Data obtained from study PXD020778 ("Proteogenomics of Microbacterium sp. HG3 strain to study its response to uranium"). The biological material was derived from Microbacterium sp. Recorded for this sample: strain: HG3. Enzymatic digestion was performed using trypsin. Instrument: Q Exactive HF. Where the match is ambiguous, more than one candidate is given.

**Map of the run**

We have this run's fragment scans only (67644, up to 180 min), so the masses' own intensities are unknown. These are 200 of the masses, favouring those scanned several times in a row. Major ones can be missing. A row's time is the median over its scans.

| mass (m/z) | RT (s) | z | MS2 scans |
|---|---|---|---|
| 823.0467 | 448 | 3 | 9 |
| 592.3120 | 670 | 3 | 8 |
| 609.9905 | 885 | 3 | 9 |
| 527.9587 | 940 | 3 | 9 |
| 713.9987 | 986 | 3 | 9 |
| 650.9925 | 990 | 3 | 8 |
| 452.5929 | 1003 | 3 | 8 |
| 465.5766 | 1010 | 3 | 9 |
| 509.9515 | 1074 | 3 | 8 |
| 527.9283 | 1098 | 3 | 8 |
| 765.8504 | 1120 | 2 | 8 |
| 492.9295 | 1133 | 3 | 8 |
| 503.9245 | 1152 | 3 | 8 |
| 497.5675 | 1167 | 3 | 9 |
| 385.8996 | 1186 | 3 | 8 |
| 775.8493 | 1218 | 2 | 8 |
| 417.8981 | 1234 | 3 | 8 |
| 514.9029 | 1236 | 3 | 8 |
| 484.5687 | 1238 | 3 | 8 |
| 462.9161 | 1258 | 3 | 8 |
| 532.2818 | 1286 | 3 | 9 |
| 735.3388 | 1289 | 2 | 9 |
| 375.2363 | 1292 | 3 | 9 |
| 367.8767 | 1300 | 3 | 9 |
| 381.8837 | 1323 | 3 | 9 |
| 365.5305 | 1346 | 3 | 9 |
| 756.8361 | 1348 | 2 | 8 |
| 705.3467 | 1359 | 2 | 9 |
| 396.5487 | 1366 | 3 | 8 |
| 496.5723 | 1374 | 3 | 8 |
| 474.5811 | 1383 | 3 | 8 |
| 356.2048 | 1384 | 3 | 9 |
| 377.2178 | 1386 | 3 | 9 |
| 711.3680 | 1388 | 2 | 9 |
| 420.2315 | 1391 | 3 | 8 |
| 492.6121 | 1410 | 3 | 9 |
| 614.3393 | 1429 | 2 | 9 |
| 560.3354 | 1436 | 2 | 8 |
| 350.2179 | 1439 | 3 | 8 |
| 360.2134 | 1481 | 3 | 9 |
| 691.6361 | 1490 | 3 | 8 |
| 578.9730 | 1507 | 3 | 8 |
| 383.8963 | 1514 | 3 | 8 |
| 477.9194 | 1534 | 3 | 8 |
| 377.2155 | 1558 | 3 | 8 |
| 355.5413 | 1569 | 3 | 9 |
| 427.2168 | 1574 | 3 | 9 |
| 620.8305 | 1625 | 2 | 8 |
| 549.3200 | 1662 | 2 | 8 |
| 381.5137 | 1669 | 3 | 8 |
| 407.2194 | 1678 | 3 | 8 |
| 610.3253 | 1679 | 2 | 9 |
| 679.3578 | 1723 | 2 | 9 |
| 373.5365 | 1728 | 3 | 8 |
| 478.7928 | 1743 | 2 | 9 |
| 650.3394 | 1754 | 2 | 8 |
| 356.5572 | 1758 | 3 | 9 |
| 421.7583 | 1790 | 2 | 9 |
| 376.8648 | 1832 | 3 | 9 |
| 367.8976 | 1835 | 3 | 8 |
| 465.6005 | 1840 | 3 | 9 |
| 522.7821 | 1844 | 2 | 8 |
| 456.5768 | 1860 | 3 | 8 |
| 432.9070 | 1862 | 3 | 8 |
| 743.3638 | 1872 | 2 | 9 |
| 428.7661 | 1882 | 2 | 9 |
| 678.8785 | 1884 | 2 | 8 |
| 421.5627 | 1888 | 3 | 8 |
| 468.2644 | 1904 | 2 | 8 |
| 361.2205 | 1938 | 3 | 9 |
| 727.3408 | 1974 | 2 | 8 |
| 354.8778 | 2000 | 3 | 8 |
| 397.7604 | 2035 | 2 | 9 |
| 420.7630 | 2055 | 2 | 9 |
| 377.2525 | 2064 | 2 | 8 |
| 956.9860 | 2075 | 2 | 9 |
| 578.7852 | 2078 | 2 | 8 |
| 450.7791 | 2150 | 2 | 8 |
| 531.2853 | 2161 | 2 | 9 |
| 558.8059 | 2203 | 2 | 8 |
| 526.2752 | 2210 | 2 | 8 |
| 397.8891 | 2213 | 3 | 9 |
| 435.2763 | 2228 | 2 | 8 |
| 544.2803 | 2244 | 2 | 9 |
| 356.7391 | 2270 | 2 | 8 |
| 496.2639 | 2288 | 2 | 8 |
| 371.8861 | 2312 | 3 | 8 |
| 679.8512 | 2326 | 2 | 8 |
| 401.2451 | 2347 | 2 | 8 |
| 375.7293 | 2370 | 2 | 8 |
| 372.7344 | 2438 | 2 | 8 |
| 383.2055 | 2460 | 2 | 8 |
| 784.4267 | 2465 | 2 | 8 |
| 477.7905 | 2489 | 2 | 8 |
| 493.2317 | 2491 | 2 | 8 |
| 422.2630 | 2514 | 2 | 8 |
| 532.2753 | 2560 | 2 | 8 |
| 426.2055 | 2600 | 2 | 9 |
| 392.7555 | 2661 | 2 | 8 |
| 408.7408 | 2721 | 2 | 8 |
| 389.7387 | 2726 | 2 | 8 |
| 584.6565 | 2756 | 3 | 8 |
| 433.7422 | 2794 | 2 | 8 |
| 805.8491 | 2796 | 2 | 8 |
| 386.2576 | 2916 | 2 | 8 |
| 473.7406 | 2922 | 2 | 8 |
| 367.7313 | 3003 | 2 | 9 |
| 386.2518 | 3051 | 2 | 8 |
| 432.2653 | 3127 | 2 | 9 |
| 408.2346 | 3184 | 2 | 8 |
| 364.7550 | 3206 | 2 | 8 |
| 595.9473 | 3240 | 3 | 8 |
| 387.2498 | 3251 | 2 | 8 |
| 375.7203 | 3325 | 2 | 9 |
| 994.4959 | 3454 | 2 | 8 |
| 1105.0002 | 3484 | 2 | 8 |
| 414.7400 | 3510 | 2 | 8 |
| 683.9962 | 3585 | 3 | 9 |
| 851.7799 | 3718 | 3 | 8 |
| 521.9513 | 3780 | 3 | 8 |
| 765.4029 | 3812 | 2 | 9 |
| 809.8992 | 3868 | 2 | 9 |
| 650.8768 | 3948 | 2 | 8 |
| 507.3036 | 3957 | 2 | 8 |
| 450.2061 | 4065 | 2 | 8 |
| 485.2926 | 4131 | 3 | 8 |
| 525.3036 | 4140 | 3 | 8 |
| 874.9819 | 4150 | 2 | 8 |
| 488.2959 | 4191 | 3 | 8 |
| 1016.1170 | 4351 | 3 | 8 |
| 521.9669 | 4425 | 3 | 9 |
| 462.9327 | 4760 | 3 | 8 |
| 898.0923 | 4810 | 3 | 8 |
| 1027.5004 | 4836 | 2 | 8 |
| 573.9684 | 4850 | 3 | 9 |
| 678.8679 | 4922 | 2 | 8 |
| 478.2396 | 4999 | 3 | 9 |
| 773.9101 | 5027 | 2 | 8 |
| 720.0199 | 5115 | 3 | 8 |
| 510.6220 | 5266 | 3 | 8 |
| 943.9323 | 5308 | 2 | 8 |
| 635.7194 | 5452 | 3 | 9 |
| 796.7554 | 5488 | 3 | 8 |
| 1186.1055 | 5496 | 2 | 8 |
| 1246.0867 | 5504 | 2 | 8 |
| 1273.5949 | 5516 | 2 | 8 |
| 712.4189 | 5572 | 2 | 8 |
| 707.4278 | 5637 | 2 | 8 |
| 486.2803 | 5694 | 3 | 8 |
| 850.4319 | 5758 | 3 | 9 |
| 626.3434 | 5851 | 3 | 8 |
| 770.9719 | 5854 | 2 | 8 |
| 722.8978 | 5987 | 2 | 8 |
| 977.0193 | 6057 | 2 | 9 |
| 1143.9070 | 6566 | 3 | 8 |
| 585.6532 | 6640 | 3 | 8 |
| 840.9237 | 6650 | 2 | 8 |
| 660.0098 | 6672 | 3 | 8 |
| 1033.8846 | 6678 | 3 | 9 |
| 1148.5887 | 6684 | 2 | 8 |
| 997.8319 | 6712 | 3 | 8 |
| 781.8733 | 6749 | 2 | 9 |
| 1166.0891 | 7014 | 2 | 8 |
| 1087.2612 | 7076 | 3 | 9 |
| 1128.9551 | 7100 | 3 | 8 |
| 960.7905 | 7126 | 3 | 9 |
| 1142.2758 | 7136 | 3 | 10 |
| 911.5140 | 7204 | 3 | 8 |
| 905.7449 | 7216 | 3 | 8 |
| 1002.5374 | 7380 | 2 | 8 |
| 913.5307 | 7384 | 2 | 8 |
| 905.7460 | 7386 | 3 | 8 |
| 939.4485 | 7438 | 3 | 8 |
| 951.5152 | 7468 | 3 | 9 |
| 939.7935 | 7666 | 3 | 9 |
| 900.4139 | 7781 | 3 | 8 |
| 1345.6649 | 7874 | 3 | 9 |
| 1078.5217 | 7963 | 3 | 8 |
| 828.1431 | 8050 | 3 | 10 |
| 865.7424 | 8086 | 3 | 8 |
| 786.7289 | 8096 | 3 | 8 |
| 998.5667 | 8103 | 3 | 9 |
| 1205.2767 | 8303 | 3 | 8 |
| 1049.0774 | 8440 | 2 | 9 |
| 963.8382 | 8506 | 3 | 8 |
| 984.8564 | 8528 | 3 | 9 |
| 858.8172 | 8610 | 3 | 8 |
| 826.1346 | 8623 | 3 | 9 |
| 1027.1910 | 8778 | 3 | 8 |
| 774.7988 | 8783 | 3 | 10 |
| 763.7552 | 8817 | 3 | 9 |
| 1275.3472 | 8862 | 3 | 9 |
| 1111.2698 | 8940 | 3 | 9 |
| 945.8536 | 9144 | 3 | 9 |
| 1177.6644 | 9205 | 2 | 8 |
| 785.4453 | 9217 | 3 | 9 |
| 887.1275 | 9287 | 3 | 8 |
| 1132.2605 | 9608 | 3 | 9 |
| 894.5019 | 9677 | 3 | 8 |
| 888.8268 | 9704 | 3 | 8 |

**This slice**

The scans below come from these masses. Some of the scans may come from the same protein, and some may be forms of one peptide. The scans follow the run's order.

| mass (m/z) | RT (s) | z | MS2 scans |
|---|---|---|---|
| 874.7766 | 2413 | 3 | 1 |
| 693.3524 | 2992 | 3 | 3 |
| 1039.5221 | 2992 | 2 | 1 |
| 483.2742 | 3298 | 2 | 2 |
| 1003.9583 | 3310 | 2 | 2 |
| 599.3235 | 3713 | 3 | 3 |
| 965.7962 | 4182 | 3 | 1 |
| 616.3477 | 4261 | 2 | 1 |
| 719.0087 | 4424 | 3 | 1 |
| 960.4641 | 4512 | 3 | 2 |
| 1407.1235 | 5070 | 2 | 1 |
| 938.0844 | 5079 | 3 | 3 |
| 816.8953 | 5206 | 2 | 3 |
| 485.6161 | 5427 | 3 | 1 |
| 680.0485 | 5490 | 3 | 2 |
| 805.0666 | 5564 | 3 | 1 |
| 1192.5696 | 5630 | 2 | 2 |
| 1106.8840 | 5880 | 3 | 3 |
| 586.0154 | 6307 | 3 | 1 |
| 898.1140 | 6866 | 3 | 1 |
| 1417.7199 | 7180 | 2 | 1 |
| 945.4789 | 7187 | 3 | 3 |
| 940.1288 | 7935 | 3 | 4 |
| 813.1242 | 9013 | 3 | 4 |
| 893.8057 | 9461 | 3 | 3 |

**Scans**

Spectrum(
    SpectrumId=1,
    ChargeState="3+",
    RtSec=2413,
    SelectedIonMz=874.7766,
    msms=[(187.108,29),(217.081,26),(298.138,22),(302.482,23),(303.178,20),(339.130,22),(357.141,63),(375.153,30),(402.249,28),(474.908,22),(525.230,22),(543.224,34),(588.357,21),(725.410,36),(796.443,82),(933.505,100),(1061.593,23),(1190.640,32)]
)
What each peak is: 933.51 y9+; 796.44 y8+; 725.41 y7+; 1190.64 y11+; 375.15 SEGT internal; 187.11 b2+; 402.25 y4+; 217.08 SE internal; 1061.59 y10+; 298.14 b3-H2O+; 303.18 y3+
Candidate peptides:
1) VSEGTSWITGANIDEKHAHSVVAGR at M+1 | fairly confident, 90%

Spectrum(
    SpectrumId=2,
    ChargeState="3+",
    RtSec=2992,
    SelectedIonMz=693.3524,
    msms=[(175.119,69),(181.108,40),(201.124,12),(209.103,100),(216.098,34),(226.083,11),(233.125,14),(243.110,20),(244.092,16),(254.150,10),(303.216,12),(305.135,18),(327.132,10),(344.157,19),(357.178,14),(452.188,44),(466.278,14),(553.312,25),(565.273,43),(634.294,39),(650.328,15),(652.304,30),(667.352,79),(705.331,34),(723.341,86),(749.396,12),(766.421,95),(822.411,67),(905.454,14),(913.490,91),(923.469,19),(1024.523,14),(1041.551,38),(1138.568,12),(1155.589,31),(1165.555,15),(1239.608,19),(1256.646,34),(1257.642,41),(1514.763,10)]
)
What each peak is: 209.10 b2+; 766.42 y6+; 913.49 y7+; 723.34 b7+; 667.35 y5+; 175.12 y1+; 822.41 b8+; 452.19 b4+; 565.27 b5+; 1257.64 y10+ isotope; 181.11 a2+; 634.29 b6-H2O+; 1041.55 y8+; 216.10 TN internal; 1256.65 y10+; 705.33 b7-H2O+; 1155.59 y9+; 652.30 b6+; 553.31 y4+; 243.11 NQ internal; 344.16 TNQ internal; 1239.61 y10-NH3+; 923.47 b9+; 305.14 b3-H2O+; 244.09 NE internal; 1165.56 b11+; 650.33 y5-NH3+; 905.45 b9-H2O+; 1024.52 y8-NH3+; 357.18 NEI internal; 466.28 y3+; 303.22 y2+; 1138.57 y9-NH3+; 201.12 IS internal; 749.40 y6-NH3+; 226.08 NE-H2O internal
Candidate peptides:
1) HANEISAVTNQFVNSYKR | confident, 99%
Protein: Type I glutamate--ammonia ligase (glnA, A0ACD4BAU1, Microbacterium maritypicum)

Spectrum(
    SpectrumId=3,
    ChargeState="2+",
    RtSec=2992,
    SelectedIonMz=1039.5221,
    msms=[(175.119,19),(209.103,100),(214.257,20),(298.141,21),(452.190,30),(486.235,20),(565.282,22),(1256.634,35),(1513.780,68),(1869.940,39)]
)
Same neutral mass as scan 2, in a different charge state and at about the same time. Recurring here: that scan's b2+, b4+, y1+ and y10+.
What each peak is: 209.10 b2+; 1513.78 y13+; 1869.94 y16+; 1256.63 y10+; 452.19 b4+; 175.12 y1+
Candidate peptides:
1) HANEISAVTNQFVNSYKR | fairly confident, 90%
Protein: Type I glutamate--ammonia ligase (glnA, A0ACD4BAU1, Microbacterium maritypicum)

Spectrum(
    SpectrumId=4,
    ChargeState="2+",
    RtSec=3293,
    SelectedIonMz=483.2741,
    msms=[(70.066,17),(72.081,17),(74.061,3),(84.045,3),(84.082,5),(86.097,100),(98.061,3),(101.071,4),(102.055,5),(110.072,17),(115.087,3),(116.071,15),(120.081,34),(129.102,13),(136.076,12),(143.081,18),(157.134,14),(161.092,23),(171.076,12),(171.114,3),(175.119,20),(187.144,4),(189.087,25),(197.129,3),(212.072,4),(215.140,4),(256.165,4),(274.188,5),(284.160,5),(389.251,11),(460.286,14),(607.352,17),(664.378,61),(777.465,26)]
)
What each peak is: 86.10 imm L/I; 664.38 y6+; 120.08 imm F; 777.47 y7+; 189.09 b2+; 161.09 a2+; 175.12 y1+; 607.35 y5+; 460.29 y4+; 171.08 b2-H2O+; 389.25 y3+; 284.16 b3-H2O+; 187.14 TL-CO internal; 215.14 TL internal; 197.13 TL-H2O internal; 74.06 imm T; 171.11 LG internal
Candidate peptides:
1) STLGFALTR | confident, 99%
Protein: ABC transporter ATP-binding protein (F6W70_04560, A0AAD3ZZP2, Microbacterium maritypicum)

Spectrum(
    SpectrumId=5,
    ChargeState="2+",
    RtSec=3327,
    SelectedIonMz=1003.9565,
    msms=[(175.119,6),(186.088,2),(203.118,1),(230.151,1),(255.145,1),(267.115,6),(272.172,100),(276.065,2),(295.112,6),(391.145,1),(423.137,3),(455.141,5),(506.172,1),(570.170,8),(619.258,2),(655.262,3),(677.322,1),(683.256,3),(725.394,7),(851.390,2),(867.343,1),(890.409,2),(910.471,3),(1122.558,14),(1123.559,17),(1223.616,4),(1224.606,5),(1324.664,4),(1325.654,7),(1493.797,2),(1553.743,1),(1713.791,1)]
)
What each peak is: 272.17 y2+; 1123.56 y11+ isotope; 1122.56 y11+; 570.17 b4+; 725.39 y7+; 295.11 b2+; 267.12 a2+; 175.12 y1+; 455.14 b3+; 1223.62 y12+; 1324.66 y13+; 910.47 y9+; 683.26 b5+; 423.14 FC[+57.0215]D internal; 655.26 a5+; 186.09 GQ internal; 619.26 b5-CH4SO+; 276.07 C[+57.0215]D internal; 506.17 b4-CH4SO+; 255.15 y2-NH3+; 391.15 b3-CH4SO+; 867.34 b7-H2O+
Candidate peptides:
1) M[+15.9949]FC[+57.0215]DLTTPDGQPAVADPR | leaning, 75%
2) M[+15.9949]FC[+57.0215]DITTPDGQPAVADPR | doubtful, 25%
I/L variants: identical fragment masses.
Protein: Type I glutamate--ammonia ligase (glnA, A0ACD4BAU1, Microbacterium maritypicum)

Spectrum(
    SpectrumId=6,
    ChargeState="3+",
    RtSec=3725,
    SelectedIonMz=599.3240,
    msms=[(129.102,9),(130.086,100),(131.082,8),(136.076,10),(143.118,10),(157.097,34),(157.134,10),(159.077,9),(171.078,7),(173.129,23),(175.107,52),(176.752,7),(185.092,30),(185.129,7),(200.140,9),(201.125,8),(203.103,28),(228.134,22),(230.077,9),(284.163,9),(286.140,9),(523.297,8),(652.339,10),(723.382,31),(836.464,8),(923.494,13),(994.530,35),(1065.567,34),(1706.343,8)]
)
What each peak is: 130.09 y1-NH3+; 175.11 a2+; 994.53 y9+; 1065.57 y10+; 723.38 y6+; 185.09 b2-H2O+; 203.10 b2+; 173.13 SI-CO internal; 228.13 IN internal; 923.49 y8+; 157.13 LA-CO internal; 136.08 imm Y; 652.34 y5+; 200.14 IN-CO internal; 286.14 b3-H2O+; 159.08 AS internal; 129.10 y1-H2O+; 836.46 y7+; 523.30 y4+; 131.08 AS-CO internal; 201.13 SI internal; 185.13 LA internal
Candidate peptides:
1) TTTSINLAASLAEYGRK | confident, 99%

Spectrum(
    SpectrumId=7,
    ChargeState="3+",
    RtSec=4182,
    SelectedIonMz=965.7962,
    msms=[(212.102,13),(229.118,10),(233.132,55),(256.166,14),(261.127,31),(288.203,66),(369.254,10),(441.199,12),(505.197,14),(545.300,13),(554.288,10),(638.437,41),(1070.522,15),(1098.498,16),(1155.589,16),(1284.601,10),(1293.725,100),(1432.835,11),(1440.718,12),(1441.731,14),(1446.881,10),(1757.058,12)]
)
What each peak is: 288.20 y2+; 233.13 a2+; 261.13 b2+; 1155.59 y11+; 505.20 b4+; 212.10 GGP internal; 441.20 b4-CH4SO+
Candidate peptides:
1) M[+15.9949]LEDLGISVEFSHHEGGPGQNEIDLR | tentative, 60%
2) another sequence or form | tentative, 40%
Protein: Type I glutamate--ammonia ligase (glnA, A0ACD4BAU1, Microbacterium maritypicum), if the peptide is right

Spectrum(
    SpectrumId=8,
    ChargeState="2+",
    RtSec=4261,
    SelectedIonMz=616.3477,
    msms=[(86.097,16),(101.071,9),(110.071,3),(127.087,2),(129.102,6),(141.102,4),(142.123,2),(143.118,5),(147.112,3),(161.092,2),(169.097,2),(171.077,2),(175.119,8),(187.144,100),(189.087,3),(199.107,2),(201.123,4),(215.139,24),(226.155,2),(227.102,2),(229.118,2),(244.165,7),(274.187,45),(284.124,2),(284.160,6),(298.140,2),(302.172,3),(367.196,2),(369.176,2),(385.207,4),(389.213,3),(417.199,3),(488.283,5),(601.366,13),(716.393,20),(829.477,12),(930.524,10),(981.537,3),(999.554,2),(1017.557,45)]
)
What each peak is: 187.14 a2+; 274.19 y2+; 1017.56 y9+; 215.14 b2+; 716.39 y6+; 86.10 imm L/I; 601.37 y5+; 829.48 y7+; 930.52 y8+; 175.12 y1+; 284.16 b3-H2O+; 488.28 y4+; 385.21 b4-H2O+; 201.12 LS internal; 302.17 b3+; 389.21 y3+; 417.20 STLD internal; 189.09 ST internal; 171.08 ST-H2O internal; 161.09 ST-CO internal; 999.55 y9-H2O+; 229.12 LD internal
Candidate peptides:
1) TLSTLDIVDVR | confident, 99%
Protein: Transcriptional regulator (MLI01_02730, A0A4Y4B0Z3, Microbacterium maritypicum)

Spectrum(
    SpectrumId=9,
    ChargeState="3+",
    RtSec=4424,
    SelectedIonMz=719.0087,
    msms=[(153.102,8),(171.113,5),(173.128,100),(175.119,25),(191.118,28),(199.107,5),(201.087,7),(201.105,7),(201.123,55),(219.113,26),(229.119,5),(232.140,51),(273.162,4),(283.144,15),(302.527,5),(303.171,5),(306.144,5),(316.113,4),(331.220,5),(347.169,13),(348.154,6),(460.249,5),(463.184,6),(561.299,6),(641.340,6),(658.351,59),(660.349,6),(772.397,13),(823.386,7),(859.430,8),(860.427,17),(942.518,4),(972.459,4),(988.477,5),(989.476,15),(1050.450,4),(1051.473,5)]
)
What each peak is: -
Candidate peptides: none found
Part of the spectrum fits: FAEDVAEFGTVESNPTIDGR/3 at m/z 718.67, with 175.12 y1+; 219.11 b2+; 232.14 y2+; 347.17 y3+; 348.15 b3+; 460.25 y4+; 463.18 b4+; 561.30 y5+; 658.35 y6+; 772.40 y7+; 859.43 y8+

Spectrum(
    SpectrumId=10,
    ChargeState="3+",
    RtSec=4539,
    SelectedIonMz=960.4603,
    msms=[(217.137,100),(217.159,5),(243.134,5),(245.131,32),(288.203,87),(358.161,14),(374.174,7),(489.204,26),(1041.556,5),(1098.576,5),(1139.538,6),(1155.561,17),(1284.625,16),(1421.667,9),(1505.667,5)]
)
What each peak is: 217.14 a2+; 288.20 y2+; 245.13 b2+; 489.20 b4+; 1155.56 y11+; 1284.63 y12+; 358.16 LED internal; 1421.67 y13+; 374.17 b3+; 1139.54 y21++; 243.13 LE internal
Candidate peptides:
1) MLEDLGISVEFSHHEGGPGQNEIDLR | fairly confident, 90%
Protein: Type I glutamate--ammonia ligase (glnA, A0ACD4BAU1, Microbacterium maritypicum)

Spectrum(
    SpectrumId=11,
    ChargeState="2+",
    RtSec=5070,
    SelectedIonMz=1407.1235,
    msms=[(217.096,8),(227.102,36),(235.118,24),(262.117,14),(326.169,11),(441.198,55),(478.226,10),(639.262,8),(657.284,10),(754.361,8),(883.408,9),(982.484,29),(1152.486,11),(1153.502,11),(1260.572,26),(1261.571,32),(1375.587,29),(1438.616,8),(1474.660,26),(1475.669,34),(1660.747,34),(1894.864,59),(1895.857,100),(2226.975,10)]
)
What each peak is: 1895.86 y15+ isotope; 1894.86 y15+; 441.20 PEVD internal; 227.10 PE internal; 1660.75 y13+; 1475.67 y12+ isotope; 1261.57 y10+ isotope; 982.48 y8+; 1375.59 y11+; 1474.66 y12+; 1260.57 y10+; 235.12 PH internal; 262.12 b2+; 1152.49 b10+; 326.17 PEV internal; 478.23 y4+; 883.41 y7+; 754.36 y6+
Candidate peptides:
1) FNPEVDSEPHWVDYDVELYSTDR at M+1 | fairly confident, 90%

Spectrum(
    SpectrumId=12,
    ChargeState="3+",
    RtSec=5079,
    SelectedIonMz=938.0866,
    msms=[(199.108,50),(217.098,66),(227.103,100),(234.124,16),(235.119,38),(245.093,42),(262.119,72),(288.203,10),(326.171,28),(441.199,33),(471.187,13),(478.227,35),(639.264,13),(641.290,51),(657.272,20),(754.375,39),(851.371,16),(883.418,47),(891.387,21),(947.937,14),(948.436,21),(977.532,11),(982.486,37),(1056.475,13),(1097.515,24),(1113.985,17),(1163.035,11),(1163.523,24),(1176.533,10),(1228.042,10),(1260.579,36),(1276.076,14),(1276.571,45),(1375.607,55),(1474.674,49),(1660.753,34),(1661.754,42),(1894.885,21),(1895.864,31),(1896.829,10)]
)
What each peak is: 227.10 PE internal; 262.12 b2+; 1375.61 y11+; 641.29 y5+; 199.11 PE-CO internal; 1474.67 y12+; 883.42 y7+; 245.09 b2-NH3+; 1661.75 y13+ isotope; 754.38 y6+; 235.12 PH internal; 982.49 y8+; 1260.58 y10+; 478.23 y4+; 1660.75 y13+; 441.20 PEVD internal; 326.17 PEV internal; 1097.52 y9+; 948.44 y15++ isotope; 657.27 PEVDSE internal; 234.12 a2+; 1276.08 y21++; 947.94 y15++; 471.19 b4-NH3+
Candidate peptides:
1) FNPEVDSEPHWVDYDVELYSTDR | confident, 99%

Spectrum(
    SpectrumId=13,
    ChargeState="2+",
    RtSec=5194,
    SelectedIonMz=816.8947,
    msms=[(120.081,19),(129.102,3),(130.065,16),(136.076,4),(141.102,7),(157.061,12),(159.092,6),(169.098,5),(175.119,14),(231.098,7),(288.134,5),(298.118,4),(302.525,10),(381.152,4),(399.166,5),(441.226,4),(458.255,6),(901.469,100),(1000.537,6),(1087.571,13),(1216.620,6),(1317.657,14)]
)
What each peak is: 901.47 y7+; 120.08 imm F; 1317.66 y11+; 175.12 y1+; 1087.57 y9+; 141.10 PA-CO internal; 231.10 TE internal; 1000.54 y8+; 458.26 y3+; 159.09 imm W; 1216.62 y10+; 288.13 a2+; 169.10 PA internal; 399.17 b3-H2O+; 298.12 b2-H2O+; 441.23 y3-NH3+
Candidate peptides:
1) EWTESVPAFQPWR | confident, 99%

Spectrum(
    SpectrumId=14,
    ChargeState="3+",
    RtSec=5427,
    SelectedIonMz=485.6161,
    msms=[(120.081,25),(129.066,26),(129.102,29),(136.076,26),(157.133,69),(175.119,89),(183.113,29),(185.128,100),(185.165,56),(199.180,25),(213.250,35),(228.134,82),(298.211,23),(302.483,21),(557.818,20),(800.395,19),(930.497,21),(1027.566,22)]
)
What each peak is: 175.12 y1+; 228.13 b3+; 129.07 b2+; 298.21 LAL internal; 930.50 y7+; 557.82 y9++; 800.40 y6-NH3+
Candidate peptides:
1) AGVLALLEDLRER | fairly confident, 90%
Protein: ABC transporter ATP-binding protein (F6W70_04560, A0AAD3ZZP2, Microbacterium maritypicum)

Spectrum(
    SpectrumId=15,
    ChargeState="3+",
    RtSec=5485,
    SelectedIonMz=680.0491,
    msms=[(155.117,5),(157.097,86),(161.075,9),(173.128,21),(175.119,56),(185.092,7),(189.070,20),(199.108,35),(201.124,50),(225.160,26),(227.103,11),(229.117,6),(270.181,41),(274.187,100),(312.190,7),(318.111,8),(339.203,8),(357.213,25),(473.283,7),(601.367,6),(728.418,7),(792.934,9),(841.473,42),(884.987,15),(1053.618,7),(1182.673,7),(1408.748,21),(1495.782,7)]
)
What each peak is: 274.19 y2+; 157.10 b2+; 175.12 y1+; 201.12 LS internal; 841.47 y15++; 270.18 b3+; 199.11 PE-CO internal; 357.21 b4+; 173.13 LS-CO internal; 884.99 y16++; 227.10 PE internal; 792.93 y14++; 339.20 b4-H2O+; 185.09 SP internal; 728.42 y13++; 601.37 y5+; 229.12 EV internal
Candidate peptides:
1) GVLSPEGSLQALREVVEVR | fairly confident, 90%
Protein: Transcriptional regulator (MLI01_02730, A0A4Y4B0Z3, Microbacterium maritypicum)

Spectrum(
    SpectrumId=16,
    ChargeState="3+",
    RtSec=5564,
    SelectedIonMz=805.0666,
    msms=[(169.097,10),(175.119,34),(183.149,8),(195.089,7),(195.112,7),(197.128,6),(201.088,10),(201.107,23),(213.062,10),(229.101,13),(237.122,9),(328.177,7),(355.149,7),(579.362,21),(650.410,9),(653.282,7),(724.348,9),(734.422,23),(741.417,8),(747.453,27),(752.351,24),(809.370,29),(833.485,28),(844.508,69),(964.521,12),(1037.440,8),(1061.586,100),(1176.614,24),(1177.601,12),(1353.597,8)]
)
What each peak is: 1061.59 y9+; 175.12 y1+; 809.37 b8+; 833.49 y7+; 1176.61 y10+; 752.35 b7+; 734.42 y6+; 201.11 PM-CO internal; 229.10 PM internal; 201.09 EA internal; 653.28 b6+; 195.09 b2+
Candidate peptides:
1) HGHGTYVGPMSLDPMVEALVFR | fairly confident, 90%
Protein: Transcriptional regulator (MLI01_02730, A0A4Y4B0Z3, Microbacterium maritypicum)

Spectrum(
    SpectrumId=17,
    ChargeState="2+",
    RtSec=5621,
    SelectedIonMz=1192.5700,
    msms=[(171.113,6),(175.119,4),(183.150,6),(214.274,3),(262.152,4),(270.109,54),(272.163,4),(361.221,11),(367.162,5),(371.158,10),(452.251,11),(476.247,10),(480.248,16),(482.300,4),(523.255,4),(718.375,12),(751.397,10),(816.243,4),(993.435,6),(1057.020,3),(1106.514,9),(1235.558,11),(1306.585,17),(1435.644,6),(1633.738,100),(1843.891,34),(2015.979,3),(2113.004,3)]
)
What each peak is: 1633.74 y14+; 270.11 PGD internal; 1843.89 y16+; 1306.59 y11+; 480.25 PGDPL internal; 718.38 y6+; 361.22 y3+; 1235.56 y10+; 371.16 TPGD internal; 476.25 y4+; 751.40 b8+; 1106.51 y9+; 171.11 b2+; 993.44 y8+; 1435.64 y12+; 367.16 PGDP internal; 262.15 y2+; 175.12 y1+; 272.16 b3+; 523.26 b6-H2O+; 2113.00 y19+
Candidate peptides:
1) GLTPGDPLPTEAELC[+57.0215]DELDVSR | confident, 99%
Protein: Transcriptional regulator (MLI01_02730, A0A4Y4B0Z3, Microbacterium maritypicum)

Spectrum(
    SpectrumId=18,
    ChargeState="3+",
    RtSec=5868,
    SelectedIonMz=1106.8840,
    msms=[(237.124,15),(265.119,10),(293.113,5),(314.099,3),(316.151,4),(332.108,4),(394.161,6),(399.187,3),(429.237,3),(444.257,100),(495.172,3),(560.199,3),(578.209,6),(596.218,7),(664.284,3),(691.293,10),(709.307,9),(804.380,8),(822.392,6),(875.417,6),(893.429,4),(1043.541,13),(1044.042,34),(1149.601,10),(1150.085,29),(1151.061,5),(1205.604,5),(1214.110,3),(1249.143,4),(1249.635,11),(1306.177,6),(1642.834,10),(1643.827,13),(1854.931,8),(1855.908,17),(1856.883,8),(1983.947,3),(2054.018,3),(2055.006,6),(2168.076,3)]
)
What each peak is: 444.26 y4+; 237.12 a2+; 1043.54 y18++; 1249.64 y22++ isotope; 691.29 b6-H2O+; 265.12 b2+; 709.31 b6+; 804.38 b7-H2O+; 596.22 b5+; 578.21 b5-H2O+; 822.39 b7+; 394.16 b3+; 875.42 b8-H2O+; 293.11 YE internal; 893.43 b8+; 316.15 SDL internal; 1249.14 y22++; 332.11 ESD internal; 429.24 SDLL internal; 495.17 YESD internal; 314.10 ESD-H2O internal
Candidate peptides:
1) TYESDLLAQPDPTTFQTLPWRGEIDPTAR | fairly confident, 90%
Protein: Type I glutamate--ammonia ligase (glnA, A0ACD4BAU1, Microbacterium maritypicum)

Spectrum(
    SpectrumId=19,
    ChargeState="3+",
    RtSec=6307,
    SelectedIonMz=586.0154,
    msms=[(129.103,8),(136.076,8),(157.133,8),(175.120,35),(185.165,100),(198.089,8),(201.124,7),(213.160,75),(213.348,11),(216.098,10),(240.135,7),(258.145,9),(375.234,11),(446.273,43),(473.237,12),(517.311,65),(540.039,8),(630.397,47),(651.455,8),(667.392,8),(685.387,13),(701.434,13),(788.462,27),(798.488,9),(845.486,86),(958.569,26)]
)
What each peak is: 185.17 a2+; 845.49 y9+; 213.16 b2+; 517.31 y5+; 630.40 y6+; 446.27 y4+; 175.12 y1+; 788.46 y8+; 958.57 y10+; 701.43 y7+; 685.39 b8+; 375.23 y3+; 216.10 SGA internal; 258.15 ISG internal; 798.49 b9+; 198.09 SGA-H2O internal; 240.14 ISG-H2O internal; 201.12 IS internal
Candidate peptides:
1) IVISGASGLIGSALAASLR | fairly confident, 95%
2) IVISGASGLIGSALASALR | doubtful, 5%
Another sequence also explains some of the peaks.

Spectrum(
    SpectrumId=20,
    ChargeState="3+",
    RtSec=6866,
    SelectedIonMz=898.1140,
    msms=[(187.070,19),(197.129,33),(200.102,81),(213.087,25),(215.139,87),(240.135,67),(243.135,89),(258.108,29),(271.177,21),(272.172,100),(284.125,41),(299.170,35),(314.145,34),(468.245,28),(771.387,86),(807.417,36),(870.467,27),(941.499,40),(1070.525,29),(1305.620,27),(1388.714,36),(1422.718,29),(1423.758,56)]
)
What each peak is: 272.17 y2+; 771.39 y6+; 240.14 APA internal; 284.13 DAP internal; 941.50 y8+; 807.42 b6+; 870.47 y7+
Candidate peptides:
1) RFELFNPVDDAPAMFAVIEQEPR at M+1 | tentative, 45%
2) RFDLFDPVEDAPAMFAVIEQEPR | doubtful, 15%
3) another sequence or form | tentative, 40%
Another sequence also explains some of the peaks.

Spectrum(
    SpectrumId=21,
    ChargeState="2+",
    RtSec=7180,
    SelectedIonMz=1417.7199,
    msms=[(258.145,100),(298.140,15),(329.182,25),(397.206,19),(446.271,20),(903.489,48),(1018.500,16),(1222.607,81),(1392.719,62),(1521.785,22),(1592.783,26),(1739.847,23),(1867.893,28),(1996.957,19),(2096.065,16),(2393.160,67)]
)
What each peak is: 258.15 b3+; 1222.61 y12+; 2393.16 y24+; 1392.72 y14+; 903.49 y9+; 1867.89 y19+; 1592.78 y16+; 329.18 GSAI internal; 1739.85 y17+; 446.27 y4+; 397.21 PAEV internal; 1996.96 y20+; 1018.50 y10+; 298.14 PAE internal
Candidate peptides:
1) SVAIAPAEVEGAFAEGIGFDGSAIEGLTR | leaning, 65%
2) SVAIAPAEVEGAFAEGLGFDGSAIEGLTR | doubtful, 20%
I/L variants: identical fragment masses.
Protein: Type I glutamate--ammonia ligase (glnA, A0ACD4BAU1, Microbacterium maritypicum)

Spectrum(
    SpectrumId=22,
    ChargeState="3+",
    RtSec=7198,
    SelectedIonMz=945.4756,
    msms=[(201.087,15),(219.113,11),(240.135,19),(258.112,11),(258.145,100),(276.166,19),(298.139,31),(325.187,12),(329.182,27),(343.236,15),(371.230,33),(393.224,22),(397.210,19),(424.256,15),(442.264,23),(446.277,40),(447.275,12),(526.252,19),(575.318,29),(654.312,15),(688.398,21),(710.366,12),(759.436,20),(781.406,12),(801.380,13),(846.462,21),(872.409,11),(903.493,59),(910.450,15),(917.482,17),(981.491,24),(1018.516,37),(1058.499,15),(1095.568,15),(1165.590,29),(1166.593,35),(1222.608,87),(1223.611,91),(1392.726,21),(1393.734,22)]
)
What each peak is: 258.15 b3+; 1223.61 y25-H2O++; 1222.61 y12+; 903.49 y9+; 446.28 y4+; 1018.52 y10+; 1166.59 y11+ isotope; 371.23 b4+; 298.14 PAE internal; 1165.59 y11+; 575.32 y5+; 329.18 GSAI internal; 442.26 b5+; 1393.73 y14+ isotope; 688.40 y6+; 1392.73 y14+; 846.46 y8+; 759.44 y7+; 276.17 y2+; 240.14 b3-H2O+; 526.25 PAEVE internal; 397.21 PAEV internal; 424.26 b5-H2O+; 201.09 AE internal; 343.24 a4+; 1095.57 b12+; 219.11 AF internal
Candidate peptides:
1) SVAIAPAEVEGAFAEGIGFDGSAIEGLTR | leaning, 75%
2) SVAIAPAEVEGAFAEGLGFDGSAIEGLTR | doubtful, 25%
I/L variants: identical fragment masses.
Protein: Type I glutamate--ammonia ligase (glnA, A0ACD4BAU1, Microbacterium maritypicum)

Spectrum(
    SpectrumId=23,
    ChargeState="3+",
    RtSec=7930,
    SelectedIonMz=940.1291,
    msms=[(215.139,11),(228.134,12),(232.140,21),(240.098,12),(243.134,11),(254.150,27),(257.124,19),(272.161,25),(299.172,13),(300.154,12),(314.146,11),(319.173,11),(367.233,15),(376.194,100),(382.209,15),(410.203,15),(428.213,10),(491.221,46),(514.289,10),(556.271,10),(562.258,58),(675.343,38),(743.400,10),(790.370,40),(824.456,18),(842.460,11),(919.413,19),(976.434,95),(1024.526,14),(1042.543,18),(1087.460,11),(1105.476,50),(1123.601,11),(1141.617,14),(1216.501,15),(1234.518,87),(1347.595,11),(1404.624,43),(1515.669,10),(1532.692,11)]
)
What each peak is: -
Candidate peptides: unknown

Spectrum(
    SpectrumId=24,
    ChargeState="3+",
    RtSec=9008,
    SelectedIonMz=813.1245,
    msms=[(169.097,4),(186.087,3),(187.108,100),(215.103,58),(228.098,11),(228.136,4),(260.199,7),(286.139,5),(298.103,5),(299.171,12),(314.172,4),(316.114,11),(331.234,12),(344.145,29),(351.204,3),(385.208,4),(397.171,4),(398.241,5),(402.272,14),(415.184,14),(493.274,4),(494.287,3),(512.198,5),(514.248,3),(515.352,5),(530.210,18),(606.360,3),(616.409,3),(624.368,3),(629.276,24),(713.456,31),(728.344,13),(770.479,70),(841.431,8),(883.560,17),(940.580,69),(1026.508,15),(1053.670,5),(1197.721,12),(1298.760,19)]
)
What each peak is: 187.11 a2+; 770.48 y8+; 940.58 y10+; 215.10 b2+; 713.46 y7+; 344.15 b3+; 629.28 b6+; 1298.76 y14+; 530.21 b5+; 883.56 y9+; 1026.51 b10+; 415.18 b4+; 402.27 y4+; 728.34 b7+; 299.17 LNA internal; 1197.72 y13+; 331.23 y3+; 316.11 EAD internal; 841.43 b8+; 260.20 y2+; 298.10 EAD-H2O internal; 1053.67 y11+; 515.35 y5+; 398.24 VLNA internal; 512.20 b5-H2O+; 286.14 ADV internal; 228.14 LN internal; 397.17 b4-H2O+; 314.17 DVV internal; 385.21 ADVV internal; 186.09 NA internal; 616.41 y6+
Candidate peptides:
1) DVEADVVLNAITGSIGLGPTLAALK | confident, 99%

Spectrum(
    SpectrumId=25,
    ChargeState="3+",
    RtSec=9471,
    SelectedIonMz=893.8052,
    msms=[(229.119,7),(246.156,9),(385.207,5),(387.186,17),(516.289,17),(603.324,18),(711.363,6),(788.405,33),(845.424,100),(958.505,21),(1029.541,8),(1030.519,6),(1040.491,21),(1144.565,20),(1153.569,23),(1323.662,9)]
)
What each peak is: 845.42 y9+; 788.41 y8+; 1153.57 b12+; 958.51 y10+; 1040.49 b11+; 1144.57 y12+; 603.32 y6+; 387.19 b4+; 516.29 y5+; 1323.66 b14+; 246.16 y2+; 1029.54 y11+; 229.12 ID internal; 711.36 b8+; 385.21 GVID internal
Candidate peptides:
1) TGIDPGAVDDVILGVIDAIGGQSGNVAR | fairly confident, 90%

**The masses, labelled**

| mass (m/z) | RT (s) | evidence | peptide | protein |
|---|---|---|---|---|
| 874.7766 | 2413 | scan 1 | VSEGTSWITGANIDEKHAHSVVAGR at M+1 | - |
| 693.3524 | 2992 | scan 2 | HANEISAVTNQFVNSYKR | glnA |
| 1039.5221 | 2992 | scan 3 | HANEISAVTNQFVNSYKR | glnA |
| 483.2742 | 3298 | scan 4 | STLGFALTR | ABC transporter ATP-binding protein (A0AAD3ZZP2) |
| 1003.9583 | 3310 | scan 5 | M[+15.9949]FC[+57.0215]DLTTPDGQPAVADPR (I or L uncertain) | glnA |
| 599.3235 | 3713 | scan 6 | TTTSINLAASLAEYGRK | - |
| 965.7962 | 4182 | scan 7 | M[+15.9949]LEDLGISVEFSHHEGGPGQNEIDLR (uncertain) | glnA, if the peptide is right |
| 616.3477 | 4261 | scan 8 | TLSTLDIVDVR | Transcriptional regulator (A0A4Y4B0Z3) |
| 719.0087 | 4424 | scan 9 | unknown | - |
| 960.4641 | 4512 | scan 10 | MLEDLGISVEFSHHEGGPGQNEIDLR | glnA |
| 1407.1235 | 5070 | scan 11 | FNPEVDSEPHWVDYDVELYSTDR at M+1 | - |
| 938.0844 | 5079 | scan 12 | FNPEVDSEPHWVDYDVELYSTDR | - |
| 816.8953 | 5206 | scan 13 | EWTESVPAFQPWR | - |
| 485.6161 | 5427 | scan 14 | AGVLALLEDLRER | ABC transporter ATP-binding protein (A0AAD3ZZP2) |
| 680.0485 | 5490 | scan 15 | GVLSPEGSLQALREVVEVR | Transcriptional regulator (A0A4Y4B0Z3) |
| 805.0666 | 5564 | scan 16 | HGHGTYVGPMSLDPMVEALVFR | Transcriptional regulator (A0A4Y4B0Z3) |
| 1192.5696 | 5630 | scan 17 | GLTPGDPLPTEAELC[+57.0215]DELDVSR | Transcriptional regulator (A0A4Y4B0Z3) |
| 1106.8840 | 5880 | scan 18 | TYESDLLAQPDPTTFQTLPWRGEIDPTAR | glnA |
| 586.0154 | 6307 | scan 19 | IVISGASGLIGSALAASLR | - |
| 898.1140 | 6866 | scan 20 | RFELFNPVDDAPAMFAVIEQEPR at M+1 (only a guess) | - |
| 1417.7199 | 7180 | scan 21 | SVAIAPAEVEGAFAEGIGFDGSAIEGLTR (I or L uncertain) | glnA |
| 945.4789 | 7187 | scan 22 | SVAIAPAEVEGAFAEGIGFDGSAIEGLTR (I or L uncertain) | glnA |
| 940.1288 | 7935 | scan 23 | unknown | - |
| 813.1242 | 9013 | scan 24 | DVEADVVLNAITGSIGLGPTLAALK | - |
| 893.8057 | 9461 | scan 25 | TGIDPGAVDDVILGVIDAIGGQSGNVAR | - |

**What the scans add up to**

- Scans 2, 3, 5, 10, 18, 21 and 22: 5 peptides of Type I glutamate--ammonia ligase (glnA, A0ACD4BAU1, Microbacterium maritypicum). These scans cover residues 33-108, 173-198 and 279-296 of its 445 residues. Scan 7 may belong here too.
- Scans 4 and 14: 2 peptides of ABC transporter ATP-binding protein (F6W70_04560, A0AAD3ZZP2, Microbacterium maritypicum). These scans cover residues 61-69 and 501-513 of its 575 residues.
- Scans 8, 15, 16 and 17: 4 peptides of Transcriptional regulator (MLI01_02730, A0A4Y4B0Z3, Microbacterium maritypicum). These scans cover residues 18-39 and 48-99 of its 231 residues.